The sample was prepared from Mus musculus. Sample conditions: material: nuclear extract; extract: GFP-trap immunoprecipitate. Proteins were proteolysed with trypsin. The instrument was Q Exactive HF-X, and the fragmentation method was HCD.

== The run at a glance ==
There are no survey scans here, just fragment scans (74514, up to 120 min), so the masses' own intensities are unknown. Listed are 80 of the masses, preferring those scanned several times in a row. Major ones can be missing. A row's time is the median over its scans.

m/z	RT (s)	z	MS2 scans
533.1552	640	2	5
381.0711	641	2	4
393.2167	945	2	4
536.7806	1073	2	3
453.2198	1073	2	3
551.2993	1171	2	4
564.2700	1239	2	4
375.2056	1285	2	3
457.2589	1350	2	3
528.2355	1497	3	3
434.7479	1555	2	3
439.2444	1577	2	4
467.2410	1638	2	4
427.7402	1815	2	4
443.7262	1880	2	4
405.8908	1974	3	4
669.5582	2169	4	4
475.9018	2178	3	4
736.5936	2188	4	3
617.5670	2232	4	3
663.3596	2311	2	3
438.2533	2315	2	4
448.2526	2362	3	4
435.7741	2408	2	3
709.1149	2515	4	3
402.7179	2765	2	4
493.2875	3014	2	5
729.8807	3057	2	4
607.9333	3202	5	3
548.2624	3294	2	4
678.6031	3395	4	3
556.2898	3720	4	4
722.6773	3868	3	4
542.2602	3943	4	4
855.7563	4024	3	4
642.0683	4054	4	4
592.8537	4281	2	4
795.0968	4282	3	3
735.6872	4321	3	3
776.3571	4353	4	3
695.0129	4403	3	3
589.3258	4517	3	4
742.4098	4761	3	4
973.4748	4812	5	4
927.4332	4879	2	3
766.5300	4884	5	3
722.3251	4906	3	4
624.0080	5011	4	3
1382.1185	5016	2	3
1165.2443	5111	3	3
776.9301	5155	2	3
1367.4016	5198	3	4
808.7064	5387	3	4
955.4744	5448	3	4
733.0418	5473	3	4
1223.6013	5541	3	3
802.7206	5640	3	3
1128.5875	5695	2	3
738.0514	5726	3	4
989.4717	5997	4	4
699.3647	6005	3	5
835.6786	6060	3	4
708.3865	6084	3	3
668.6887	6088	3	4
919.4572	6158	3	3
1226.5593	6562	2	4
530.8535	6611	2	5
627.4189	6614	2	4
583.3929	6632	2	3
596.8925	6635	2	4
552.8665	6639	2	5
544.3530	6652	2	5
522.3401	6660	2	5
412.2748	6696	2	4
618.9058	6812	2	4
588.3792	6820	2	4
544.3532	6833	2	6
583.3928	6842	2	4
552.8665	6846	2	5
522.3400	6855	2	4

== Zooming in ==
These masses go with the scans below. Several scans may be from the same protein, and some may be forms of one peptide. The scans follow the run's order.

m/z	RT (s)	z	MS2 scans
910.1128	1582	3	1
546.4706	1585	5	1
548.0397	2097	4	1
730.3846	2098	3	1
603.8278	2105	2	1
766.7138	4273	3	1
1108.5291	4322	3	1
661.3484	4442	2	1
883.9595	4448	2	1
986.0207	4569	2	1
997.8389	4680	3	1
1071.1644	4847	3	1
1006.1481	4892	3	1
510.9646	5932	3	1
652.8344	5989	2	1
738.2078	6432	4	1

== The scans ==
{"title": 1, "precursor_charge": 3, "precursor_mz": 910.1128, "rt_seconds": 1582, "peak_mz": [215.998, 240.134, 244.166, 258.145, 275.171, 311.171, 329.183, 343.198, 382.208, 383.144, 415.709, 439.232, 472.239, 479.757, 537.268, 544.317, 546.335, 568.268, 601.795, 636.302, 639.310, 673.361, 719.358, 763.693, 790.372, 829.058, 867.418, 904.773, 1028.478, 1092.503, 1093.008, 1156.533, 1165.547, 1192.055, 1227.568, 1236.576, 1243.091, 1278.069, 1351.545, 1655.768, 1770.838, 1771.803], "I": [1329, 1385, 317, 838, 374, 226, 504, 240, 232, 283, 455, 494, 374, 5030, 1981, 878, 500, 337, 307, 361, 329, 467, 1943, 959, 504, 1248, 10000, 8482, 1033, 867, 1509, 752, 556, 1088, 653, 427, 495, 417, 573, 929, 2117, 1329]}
Top hit: ASVAAQQQEETQRVEDREEGSRPK, 90%
Peak identities: 244.166: y2; 544.317: y5; 673.361: y6; 479.757: y8^2; 537.268: y9^2; 601.795: y10^2; 258.145: b3; 329.183: b4; 1655.768: b15; 1770.838: b16; 1028.478: b18^2; 1093.008: b19^2; 1243.091: b22^2; 1092.503: y18-NH3^2; 1192.055: y20-NH3^2; 1227.568: y21-NH3^2; 240.134: b3-H2O; 311.171: b4-H2O; 382.208: b5-H2O; 639.310: b7-NH3; 1156.533: b21-NH3^2

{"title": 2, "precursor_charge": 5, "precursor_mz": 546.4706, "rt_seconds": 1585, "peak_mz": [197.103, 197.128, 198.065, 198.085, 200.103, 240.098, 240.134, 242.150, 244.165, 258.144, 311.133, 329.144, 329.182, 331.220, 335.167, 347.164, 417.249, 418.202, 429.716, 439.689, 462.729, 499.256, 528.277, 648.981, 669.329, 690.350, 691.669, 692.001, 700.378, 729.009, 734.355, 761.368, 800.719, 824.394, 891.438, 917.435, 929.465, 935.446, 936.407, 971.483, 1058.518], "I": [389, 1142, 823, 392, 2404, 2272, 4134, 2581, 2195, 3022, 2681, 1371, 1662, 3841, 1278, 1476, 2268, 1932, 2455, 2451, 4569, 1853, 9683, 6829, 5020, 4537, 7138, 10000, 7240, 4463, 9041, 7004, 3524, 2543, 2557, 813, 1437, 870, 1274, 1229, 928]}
Same neutral mass as scan 1, at another charge and at about the same time. Recurring here: that scan's b3, b4 and y2.
Top hit: ASVAAQQQEETQRVEDREEGSRPK, 90%
Peak identities: 244.165: y2; 648.981: y16^3; 691.669: y17^3; 734.355: y18^3; 800.719: y20^3; 824.394: y21^3; 258.144: b3; 329.182: b4; 528.277: b6; 729.009: b19^3; 240.134: b3-H2O; 200.103: AQ internal; 242.150: VAA internal; 692.001: y17^3 iso1

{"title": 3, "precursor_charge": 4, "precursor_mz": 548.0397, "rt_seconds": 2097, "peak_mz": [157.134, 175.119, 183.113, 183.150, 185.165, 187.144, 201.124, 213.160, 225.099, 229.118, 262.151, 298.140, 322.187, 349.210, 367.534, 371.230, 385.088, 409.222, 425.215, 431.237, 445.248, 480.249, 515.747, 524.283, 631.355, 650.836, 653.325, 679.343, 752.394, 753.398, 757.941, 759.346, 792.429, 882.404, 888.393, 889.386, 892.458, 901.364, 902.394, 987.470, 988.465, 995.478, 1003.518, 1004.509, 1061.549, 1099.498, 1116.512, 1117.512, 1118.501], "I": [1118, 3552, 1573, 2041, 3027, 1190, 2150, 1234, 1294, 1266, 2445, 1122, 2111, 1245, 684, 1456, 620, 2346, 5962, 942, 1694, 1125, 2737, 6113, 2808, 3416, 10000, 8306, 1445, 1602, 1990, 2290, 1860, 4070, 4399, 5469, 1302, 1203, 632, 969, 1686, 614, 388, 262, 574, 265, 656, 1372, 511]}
Top hit: ALHSPGPSKQPAEPLGAAMTTK, 90%
Peak identities: 349.210: y3; 480.249: y4; 679.343: y7; 792.429: y8; 445.248: y9^2; 322.187: b3; 409.222: b4; 367.534: b11^3; 650.836: b13^2; 157.134: a2; 298.140: PAE internal
Likely co-fragmented peptide: KEISEGDEVEVYSR (3+), giving 175.119: y1; 262.151: y2; 371.230: b3; 425.215: y3; 524.283: y4; 653.325: y5; 752.394: y6; 888.393: b8; 987.470: b9; 1116.512: b10

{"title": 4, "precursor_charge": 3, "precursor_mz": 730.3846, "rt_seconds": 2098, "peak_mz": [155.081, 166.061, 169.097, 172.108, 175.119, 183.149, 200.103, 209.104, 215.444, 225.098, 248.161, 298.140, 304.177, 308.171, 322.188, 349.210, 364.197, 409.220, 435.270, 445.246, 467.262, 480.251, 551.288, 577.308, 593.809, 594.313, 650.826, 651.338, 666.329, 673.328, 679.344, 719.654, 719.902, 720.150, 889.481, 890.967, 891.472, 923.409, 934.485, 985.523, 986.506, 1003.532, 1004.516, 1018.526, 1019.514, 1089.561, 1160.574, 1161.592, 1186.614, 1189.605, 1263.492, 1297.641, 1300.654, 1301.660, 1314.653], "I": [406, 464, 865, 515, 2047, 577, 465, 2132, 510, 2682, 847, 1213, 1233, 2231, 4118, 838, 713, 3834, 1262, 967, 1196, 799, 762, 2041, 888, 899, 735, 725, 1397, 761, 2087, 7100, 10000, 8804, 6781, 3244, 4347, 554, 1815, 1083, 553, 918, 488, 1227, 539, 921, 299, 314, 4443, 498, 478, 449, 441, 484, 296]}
The same neutral mass as scan 3, in a different charge state and at about the same time. Recurring here: scan 3's b3, b4, y3, y4, y7 and y9^2.
Top hit: ALHSPGPSKQPAEPLGAAMTTK, 99%
Peak identities: 248.161: y2; 349.210: y3; 480.251: y4; 551.288: y5; 679.344: y7; 889.481: y9; 445.246: y9^2; 1018.526: y10; 1089.561: y11; 1186.614: y12; 593.809: y12^2; 890.967: y18^2; 934.485: y19^2; 322.188: b3; 409.220: b4; 1003.532: b10; 1300.654: b13; 1297.641: y13-NH3; 304.177: b3-H2O; 985.523: b10-H2O; 986.506: b10-NH3; 577.308: b12-H2O^2; 155.081: PG internal; 169.097: PA internal; 200.103: GAA internal; 225.098: HS internal; 298.140: PAE internal; 467.262: PGPSK internal; 594.313: y12^2 iso1; 891.472: y18^2 iso1; 1301.660: b13 iso1

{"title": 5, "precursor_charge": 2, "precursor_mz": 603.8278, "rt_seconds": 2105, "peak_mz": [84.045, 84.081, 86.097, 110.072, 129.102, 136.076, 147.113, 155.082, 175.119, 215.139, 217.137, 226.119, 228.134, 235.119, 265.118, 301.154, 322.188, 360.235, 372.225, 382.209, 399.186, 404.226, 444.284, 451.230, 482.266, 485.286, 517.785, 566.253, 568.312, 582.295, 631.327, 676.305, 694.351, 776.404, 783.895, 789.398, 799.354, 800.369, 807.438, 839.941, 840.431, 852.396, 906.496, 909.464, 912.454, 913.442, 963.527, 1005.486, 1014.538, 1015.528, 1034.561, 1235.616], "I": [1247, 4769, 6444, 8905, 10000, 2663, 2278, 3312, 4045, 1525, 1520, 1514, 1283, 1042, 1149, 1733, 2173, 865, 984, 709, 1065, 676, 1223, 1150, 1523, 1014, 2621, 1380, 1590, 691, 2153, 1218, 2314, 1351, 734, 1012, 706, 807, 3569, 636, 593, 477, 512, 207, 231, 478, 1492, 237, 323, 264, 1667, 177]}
Top hit: ATAGVLKDEFR, 99%
Peak identities: 175.119: y1; 322.188: y2; 451.230: y3; 566.253: y4; 694.351: y5; 807.438: y6; 404.226: y6^2; 906.496: y7; 963.527: y8; 482.266: y8^2; 1034.561: y9; 517.785: y9^2; 568.312: y10^2; 301.154: b4; 155.082: b2-H2O; 226.119: b3-H2O; 382.209: b5-H2O; 228.134: AGV internal; 84.045: immonium E-H2O; 84.081: immonium K-NH3; 86.097: immonium L/I

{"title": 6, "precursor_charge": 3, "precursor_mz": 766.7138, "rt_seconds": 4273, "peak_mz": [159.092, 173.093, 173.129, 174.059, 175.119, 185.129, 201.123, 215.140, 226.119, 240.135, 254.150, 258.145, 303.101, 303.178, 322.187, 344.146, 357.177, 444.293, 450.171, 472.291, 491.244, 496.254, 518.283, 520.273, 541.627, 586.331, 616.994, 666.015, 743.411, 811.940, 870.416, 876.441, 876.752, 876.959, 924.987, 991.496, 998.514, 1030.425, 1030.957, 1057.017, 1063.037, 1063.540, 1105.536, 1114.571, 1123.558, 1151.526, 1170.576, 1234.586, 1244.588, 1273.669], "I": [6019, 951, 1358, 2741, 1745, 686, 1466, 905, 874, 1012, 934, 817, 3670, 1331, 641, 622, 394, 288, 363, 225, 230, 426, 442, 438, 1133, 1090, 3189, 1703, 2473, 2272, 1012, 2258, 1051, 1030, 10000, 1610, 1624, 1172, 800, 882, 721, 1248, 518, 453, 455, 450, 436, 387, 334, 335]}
Top hit: (+42.01)-MEFPEHSQQLLQSLREQR, 90%
Peak identities: 175.119: y1; 303.178: y2; 743.411: y12^2; 811.940: y13^2; 924.987: y15^2; 616.994: y15^3; 998.514: y16^2; 666.015: y16^3; 1063.037: y17^2; 174.059: b1; 303.101: b2; 450.171: b3; 173.129: SL-CO internal; 201.123: SL internal; 1063.540: y17^2 iso1

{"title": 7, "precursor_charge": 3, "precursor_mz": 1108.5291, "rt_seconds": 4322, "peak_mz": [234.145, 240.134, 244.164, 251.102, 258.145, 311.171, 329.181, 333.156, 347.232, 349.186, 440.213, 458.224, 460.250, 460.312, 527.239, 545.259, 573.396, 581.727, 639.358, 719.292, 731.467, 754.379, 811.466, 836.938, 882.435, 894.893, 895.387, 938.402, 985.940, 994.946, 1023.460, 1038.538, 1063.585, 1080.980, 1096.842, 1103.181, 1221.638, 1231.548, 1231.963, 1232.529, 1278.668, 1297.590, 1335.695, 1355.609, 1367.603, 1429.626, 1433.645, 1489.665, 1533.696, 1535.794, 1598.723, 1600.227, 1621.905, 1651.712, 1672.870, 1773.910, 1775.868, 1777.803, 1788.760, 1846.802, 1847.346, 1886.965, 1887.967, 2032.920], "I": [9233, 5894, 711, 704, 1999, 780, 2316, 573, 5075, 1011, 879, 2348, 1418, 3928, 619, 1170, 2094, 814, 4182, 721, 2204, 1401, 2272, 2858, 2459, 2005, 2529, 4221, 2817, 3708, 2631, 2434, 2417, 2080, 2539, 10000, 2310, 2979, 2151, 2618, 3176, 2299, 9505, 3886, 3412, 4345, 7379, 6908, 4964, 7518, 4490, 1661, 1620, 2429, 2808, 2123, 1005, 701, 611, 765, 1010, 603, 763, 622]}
Top hit: KESE(-18.01)SCDCLQGFQLTHSLGGGTGSGMGTLLISK, 20% / KESESCD(-18.01)CLQGFQLTHSLGGGTGSGMGTLLISK, 20% / KES(-18.01)ESCDCLQGFQLTHSLGGGTGSGMGTLLISK, 20% / KESES(-18.01)CDCLQGFQLTHSLGGGTGSGMGTLLISK, 20%
The doubt is over which residue is modified.
Peak identities (first sequence): 234.145: y2; 347.232: y3; 460.312: y4; 573.396: y5; 731.467: y7; 1063.585: y11; 1221.638: y13; 1278.668: y14; 1335.695: y15; 1535.794: y17; 1672.870: y18; 836.938: y18^2; 1773.910: y19; 1533.696: y31^2; 258.145: b2; 581.727: b11^2; 719.292: b13^2; 1651.712: b15; 1788.760: b16; 894.893: b16^2; 938.402: b17^2; 994.946: b18^2; 1023.460: b19^2; 1231.548: b25^2; 240.134: b2-H2O; 985.940: b18-H2O^2; 1367.603: b28-NH3^2; 333.156: QGF internal; 895.387: b16^2 iso1

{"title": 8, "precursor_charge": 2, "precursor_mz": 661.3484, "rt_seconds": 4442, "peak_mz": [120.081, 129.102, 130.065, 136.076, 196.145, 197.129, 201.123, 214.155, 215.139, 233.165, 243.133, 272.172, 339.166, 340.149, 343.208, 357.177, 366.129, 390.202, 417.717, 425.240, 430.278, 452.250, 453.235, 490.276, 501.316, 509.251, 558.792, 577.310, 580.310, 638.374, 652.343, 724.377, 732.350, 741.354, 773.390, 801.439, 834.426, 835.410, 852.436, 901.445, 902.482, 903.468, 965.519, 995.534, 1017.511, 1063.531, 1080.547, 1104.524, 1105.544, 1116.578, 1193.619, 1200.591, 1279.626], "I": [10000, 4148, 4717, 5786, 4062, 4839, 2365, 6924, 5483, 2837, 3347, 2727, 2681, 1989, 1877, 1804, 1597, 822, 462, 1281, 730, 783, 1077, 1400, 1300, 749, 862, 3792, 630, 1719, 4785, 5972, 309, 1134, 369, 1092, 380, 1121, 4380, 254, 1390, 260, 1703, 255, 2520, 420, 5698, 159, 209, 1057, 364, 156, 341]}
Top hit: QIDLQFSFAPR, 99%
Peak identities: 272.172: y2; 343.208: y3; 490.276: y4; 577.310: y5; 724.377: y6; 852.436: y7; 965.519: y8; 1080.547: y9; 357.177: b3; 834.426: y7-H2O; 835.410: y7-NH3; 417.717: y7-H2O^2; 339.166: b3-H2O; 340.149: b3-NH3; 452.250: b4-H2O; 453.235: b4-NH3; 580.310: b5-H2O; 214.155: a2; 652.343: precursor-H2O^2; 120.081: immonium F
Likely co-fragmented peptide: ELFISDYVDTYHAAALR (3+), giving 243.133: b2; 390.202: b3; 430.278: y4; 501.316: y5; 638.374: y6; 801.439: y7; 902.482: y8; 1017.511: y9; 1116.578: y10

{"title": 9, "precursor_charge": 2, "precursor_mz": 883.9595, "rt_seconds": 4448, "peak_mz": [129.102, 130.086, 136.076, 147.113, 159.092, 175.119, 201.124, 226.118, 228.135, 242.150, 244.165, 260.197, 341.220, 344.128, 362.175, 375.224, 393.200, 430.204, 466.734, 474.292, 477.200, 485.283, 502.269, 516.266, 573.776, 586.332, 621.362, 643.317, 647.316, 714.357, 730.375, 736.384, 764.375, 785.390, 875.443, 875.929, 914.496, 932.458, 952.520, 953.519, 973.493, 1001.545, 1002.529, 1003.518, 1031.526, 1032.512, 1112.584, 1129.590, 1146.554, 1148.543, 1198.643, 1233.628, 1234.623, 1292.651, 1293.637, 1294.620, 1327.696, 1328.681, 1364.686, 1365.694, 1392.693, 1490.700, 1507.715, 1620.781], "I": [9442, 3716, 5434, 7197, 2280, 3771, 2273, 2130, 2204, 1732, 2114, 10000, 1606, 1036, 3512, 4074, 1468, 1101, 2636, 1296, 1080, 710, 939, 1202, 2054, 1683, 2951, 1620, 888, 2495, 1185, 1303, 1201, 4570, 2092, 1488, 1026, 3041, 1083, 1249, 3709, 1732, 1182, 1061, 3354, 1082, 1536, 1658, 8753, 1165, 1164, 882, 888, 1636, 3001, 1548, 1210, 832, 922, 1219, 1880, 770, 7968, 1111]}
Top hit: RGSEGGVAAFVDFVDIK, 99%
Peak identities: 147.113: y1; 260.197: y2; 375.224: y3; 474.292: y4; 621.362: y5; 736.384: y6; 430.204: b4; 643.317: b7; 714.357: b8; 785.390: b9; 393.200: b9^2; 932.458: b10; 466.734: b10^2; 1031.526: b11; 516.266: b11^2; 1146.554: b12; 573.776: b12^2; 647.316: b13^2; 1392.693: b14; 1507.715: b15; 129.102: y1-H2O; 130.086: y1-NH3; 1490.700: b15-NH3; 875.443: precursor-NH3^2; 228.135: GVA internal; 242.150: VAA internal; 477.200: DFVD internal

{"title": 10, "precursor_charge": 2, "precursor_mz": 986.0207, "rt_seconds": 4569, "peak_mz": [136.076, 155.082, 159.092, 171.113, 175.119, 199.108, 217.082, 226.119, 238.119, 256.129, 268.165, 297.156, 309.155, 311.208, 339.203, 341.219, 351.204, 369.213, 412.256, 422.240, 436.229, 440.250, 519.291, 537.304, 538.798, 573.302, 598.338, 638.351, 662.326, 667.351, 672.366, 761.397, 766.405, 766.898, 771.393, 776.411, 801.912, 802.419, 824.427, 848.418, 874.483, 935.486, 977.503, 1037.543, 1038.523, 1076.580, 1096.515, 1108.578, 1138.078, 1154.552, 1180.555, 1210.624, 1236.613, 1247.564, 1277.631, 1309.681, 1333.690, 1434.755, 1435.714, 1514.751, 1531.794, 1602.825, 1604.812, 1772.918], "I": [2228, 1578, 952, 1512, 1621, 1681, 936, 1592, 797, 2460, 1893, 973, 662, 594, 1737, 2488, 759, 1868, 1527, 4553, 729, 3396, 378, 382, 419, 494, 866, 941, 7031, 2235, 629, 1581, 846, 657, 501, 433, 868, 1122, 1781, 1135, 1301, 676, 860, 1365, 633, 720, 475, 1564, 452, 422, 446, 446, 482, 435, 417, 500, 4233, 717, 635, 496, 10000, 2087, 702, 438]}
Top hit: TPGLAPTPQAYLVPENFR, 99%
Peak identities: 175.119: y1; 436.229: y3; 662.326: y5; 761.397: y6; 874.483: y7; 1037.543: y8; 1108.578: y9; 1333.690: y11; 667.351: y11^2; 1434.755: y12; 1531.794: y13; 766.405: y13^2; 1602.825: y14; 801.912: y14^2; 1772.918: y16; 935.486: y17^2; 199.108: b2; 256.129: b3; 369.213: b4; 440.250: b5; 537.304: b6; 638.351: b7; 1514.751: y13-NH3; 238.119: b3-H2O; 351.204: b4-H2O; 422.240: b5-H2O; 519.291: b6-H2O; 171.113: a2; 341.219: a4; 412.256: a5; 977.503: precursor-NH3^2; 155.082: PG internal; 226.119: PQ internal; 268.165: PGL internal; 297.156: PQA internal; 339.203: PGLA internal; 573.302: PQAYL internal; 136.076: immonium Y; 802.419: y14^2 iso1

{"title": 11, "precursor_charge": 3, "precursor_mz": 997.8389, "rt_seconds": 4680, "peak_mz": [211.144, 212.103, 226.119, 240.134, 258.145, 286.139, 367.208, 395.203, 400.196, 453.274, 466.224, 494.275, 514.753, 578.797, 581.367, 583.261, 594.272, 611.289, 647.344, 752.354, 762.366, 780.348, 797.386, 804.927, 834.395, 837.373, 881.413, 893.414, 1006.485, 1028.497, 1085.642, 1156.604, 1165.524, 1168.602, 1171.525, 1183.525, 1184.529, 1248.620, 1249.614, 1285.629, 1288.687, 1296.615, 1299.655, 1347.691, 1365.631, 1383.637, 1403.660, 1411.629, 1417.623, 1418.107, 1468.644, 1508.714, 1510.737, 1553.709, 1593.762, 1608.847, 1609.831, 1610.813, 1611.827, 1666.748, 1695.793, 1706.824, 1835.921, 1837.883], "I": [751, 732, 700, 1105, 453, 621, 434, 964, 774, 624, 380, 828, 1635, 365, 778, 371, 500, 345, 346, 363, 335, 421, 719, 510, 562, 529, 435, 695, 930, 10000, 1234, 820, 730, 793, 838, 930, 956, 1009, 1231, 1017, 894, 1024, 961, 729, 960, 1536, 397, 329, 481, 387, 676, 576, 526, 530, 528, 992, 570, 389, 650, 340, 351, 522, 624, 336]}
Top hit: not identified
Part of the spectrum fits: VGEVTYVELLMDAEGKSR (2+), giving 286.139: b3; 647.344: y6; 893.414: y8; 1248.620: y11; 1347.691: y12

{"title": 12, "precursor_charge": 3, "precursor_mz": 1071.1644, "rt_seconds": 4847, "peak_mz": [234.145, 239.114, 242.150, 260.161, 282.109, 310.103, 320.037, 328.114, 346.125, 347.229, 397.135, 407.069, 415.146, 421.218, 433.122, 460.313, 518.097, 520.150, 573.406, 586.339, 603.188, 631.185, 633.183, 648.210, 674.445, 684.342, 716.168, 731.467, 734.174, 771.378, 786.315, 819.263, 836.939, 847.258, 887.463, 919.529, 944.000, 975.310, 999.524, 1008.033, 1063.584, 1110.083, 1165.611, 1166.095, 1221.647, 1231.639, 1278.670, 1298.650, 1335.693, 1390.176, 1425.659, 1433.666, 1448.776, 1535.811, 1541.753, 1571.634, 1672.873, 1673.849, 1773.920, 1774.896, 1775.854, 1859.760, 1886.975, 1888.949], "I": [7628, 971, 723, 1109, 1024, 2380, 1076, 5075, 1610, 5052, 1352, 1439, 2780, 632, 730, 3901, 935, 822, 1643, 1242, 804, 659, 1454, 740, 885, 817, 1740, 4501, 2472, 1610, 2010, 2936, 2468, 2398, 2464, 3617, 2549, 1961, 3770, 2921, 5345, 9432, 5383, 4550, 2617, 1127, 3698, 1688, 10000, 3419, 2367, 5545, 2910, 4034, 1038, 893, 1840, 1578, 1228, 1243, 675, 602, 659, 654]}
Top hit: ESESCD(-18.01)CLQGFQLTH(+15.99)SLGGGTGSGMGTLLISK, 40%
Peak identities: 234.145: y2; 347.229: y3; 460.313: y4; 674.445: y6; 731.467: y7; 919.529: y9; 1063.584: y11; 1221.647: y13; 1278.670: y14; 1335.693: y15; 1448.776: y16; 1535.811: y17; 1390.176: y28^2; 346.125: b3; 633.183: b6; 328.114: b3-H2O; 415.146: b4-H2O; 1859.760: b17-NH3; 242.150: LQ internal

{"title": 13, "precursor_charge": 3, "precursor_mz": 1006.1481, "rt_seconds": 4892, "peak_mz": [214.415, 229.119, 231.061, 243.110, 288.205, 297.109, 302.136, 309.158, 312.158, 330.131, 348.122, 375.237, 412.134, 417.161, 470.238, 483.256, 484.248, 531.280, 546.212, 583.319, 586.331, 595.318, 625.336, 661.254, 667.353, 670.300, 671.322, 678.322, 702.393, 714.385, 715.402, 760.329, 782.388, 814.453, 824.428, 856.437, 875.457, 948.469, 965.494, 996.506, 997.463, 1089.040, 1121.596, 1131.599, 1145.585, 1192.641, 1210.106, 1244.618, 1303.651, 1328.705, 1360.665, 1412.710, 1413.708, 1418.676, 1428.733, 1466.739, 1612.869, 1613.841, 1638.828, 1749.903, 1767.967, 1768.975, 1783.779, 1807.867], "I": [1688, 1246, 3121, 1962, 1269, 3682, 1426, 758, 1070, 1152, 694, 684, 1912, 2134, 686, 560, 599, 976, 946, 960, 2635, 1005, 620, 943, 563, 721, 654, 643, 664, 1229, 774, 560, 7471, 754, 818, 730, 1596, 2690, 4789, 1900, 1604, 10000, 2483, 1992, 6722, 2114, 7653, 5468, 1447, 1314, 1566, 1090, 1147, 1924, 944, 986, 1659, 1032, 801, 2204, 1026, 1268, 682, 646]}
Top hit: not identified

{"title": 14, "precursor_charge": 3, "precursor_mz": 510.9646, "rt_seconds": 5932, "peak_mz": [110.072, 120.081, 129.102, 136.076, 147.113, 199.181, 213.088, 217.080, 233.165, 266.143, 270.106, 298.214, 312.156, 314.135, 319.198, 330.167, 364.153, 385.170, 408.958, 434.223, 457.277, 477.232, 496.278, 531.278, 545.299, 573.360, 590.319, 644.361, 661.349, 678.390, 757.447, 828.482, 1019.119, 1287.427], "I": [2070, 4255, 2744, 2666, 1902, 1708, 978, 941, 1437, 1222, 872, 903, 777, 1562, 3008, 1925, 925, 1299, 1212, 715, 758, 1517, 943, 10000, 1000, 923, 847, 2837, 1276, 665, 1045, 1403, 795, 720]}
Top hit: IFSELLALLPDTAK, 99%
Peak identities: 147.113: y1; 319.198: y3; 434.223: y4; 531.278: y5; 266.143: y5^2; 644.361: y6; 757.447: y7; 828.482: y8; 477.232: b4; 590.319: b5; 129.102: y1-H2O; 233.165: a2; 213.088: PD internal; 217.080: SE internal; 298.214: LLA internal; 312.156: SEL-H2O internal; 314.135: PDT internal; 330.167: SEL internal; 364.153: FSE internal; 385.170: PDTA internal; 120.081: immonium F

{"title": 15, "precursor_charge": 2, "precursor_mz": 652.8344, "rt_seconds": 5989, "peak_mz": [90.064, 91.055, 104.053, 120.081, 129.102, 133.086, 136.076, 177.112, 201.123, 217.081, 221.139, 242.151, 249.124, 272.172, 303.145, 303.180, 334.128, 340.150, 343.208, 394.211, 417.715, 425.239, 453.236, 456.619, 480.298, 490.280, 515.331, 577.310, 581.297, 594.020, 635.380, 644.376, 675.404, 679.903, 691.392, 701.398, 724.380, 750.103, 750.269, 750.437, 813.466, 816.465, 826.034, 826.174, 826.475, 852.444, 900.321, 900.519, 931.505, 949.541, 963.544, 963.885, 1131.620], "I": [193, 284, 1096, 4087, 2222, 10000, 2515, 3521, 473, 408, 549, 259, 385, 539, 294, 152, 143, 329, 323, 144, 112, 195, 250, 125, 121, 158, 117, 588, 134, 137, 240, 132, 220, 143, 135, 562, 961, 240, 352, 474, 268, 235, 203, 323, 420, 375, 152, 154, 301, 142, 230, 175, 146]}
Compared with scan 8, this peptide measures about 17.03 Da lighter. Recurring here: scan 8's y2, y3, y4, y5, y6 and y7. Moved by the same mass: scan 8's b3 to 340.150.
Top hit: (-17.03)-QIDLQFSFAPR, 99%
Peak identities: 272.172: y2; 343.208: y3; 490.280: y4; 577.310: y5; 724.380: y6; 852.444: y7; 340.150: b3; 453.236: b4; 581.297: b5; 417.715: y7-H2O^2; 425.239: a4; 120.081: immonium F
Likely co-fragmented peptide: MMAIAPNVTVMVGELVGAR (3+), giving 303.180: y3; 334.128: b3; 515.331: y5; 644.376: y6; 701.398: y7; 931.505: y9; 1131.620: y11

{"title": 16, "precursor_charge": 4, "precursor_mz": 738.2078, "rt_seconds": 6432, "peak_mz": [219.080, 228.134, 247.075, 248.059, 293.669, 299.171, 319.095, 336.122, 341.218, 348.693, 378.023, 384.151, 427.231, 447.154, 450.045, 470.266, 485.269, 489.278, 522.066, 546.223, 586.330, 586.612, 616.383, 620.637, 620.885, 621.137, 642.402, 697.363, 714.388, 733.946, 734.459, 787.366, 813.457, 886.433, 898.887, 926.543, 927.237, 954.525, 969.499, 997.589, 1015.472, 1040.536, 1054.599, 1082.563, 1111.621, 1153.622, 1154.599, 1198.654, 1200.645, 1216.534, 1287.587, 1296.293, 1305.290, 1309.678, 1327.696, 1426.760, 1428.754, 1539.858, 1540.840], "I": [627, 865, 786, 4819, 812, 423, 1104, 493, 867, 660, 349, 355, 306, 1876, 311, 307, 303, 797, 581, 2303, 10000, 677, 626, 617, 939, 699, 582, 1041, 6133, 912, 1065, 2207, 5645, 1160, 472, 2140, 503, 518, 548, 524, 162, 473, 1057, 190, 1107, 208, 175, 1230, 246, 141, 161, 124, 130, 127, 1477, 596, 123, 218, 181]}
Top hit: no peptide assigned

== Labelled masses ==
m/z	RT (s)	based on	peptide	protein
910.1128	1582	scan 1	ASVAAQQQEETQRVEDREEGSRPK	Znf598
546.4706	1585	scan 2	ASVAAQQQEETQRVEDREEGSRPK	Znf598
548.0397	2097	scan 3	ALHSPGPSKQPAEPLGAAMTTK	RIKEN cDNA 2900026A02 gene (A0A1B0GR85)
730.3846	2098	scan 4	ALHSPGPSKQPAEPLGAAMTTK	RIKEN cDNA 2900026A02 gene (A0A1B0GR85)
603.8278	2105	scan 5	ATAGVLKDEFR	Bod1l
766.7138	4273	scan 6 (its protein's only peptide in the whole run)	(+42.01)-MEFPEHSQQLLQSLREQR	Zbtb3 (rests on one peptide)
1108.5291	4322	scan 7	KESE(-18.01)SCDCLQGFQLTHSLGGGTGSGMGTLLISK (site uncertain)	Tubb2b (or a close relative)
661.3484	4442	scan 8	QIDLQFSFAPR	Znf598
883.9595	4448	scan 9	RGSEGGVAAFVDFVDIK	Spen
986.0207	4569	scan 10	TPGLAPTPQAYLVPENFR	Znf598
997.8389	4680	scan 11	unknown	-
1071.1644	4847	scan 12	ESESCD(-18.01)CLQGFQLTH(+15.99)SLGGGTGSGMGTLLISK (only a guess)	Tubb2b (or a close relative), if the peptide is right
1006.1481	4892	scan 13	unknown	-
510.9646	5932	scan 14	IFSELLALLPDTAK	Znf598
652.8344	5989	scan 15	(-17.03)-QIDLQFSFAPR	Znf598
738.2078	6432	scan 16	unknown	-

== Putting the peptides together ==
- Scans 1, 2, 8, 10, 14 and 15: 4 peptides of E3 ubiquitin-protein ligase ZNF598 (Znf598, Q80YR4). These scans cover residues 280-290, 349-372, 741-758 and 814-827 of its 908 residues.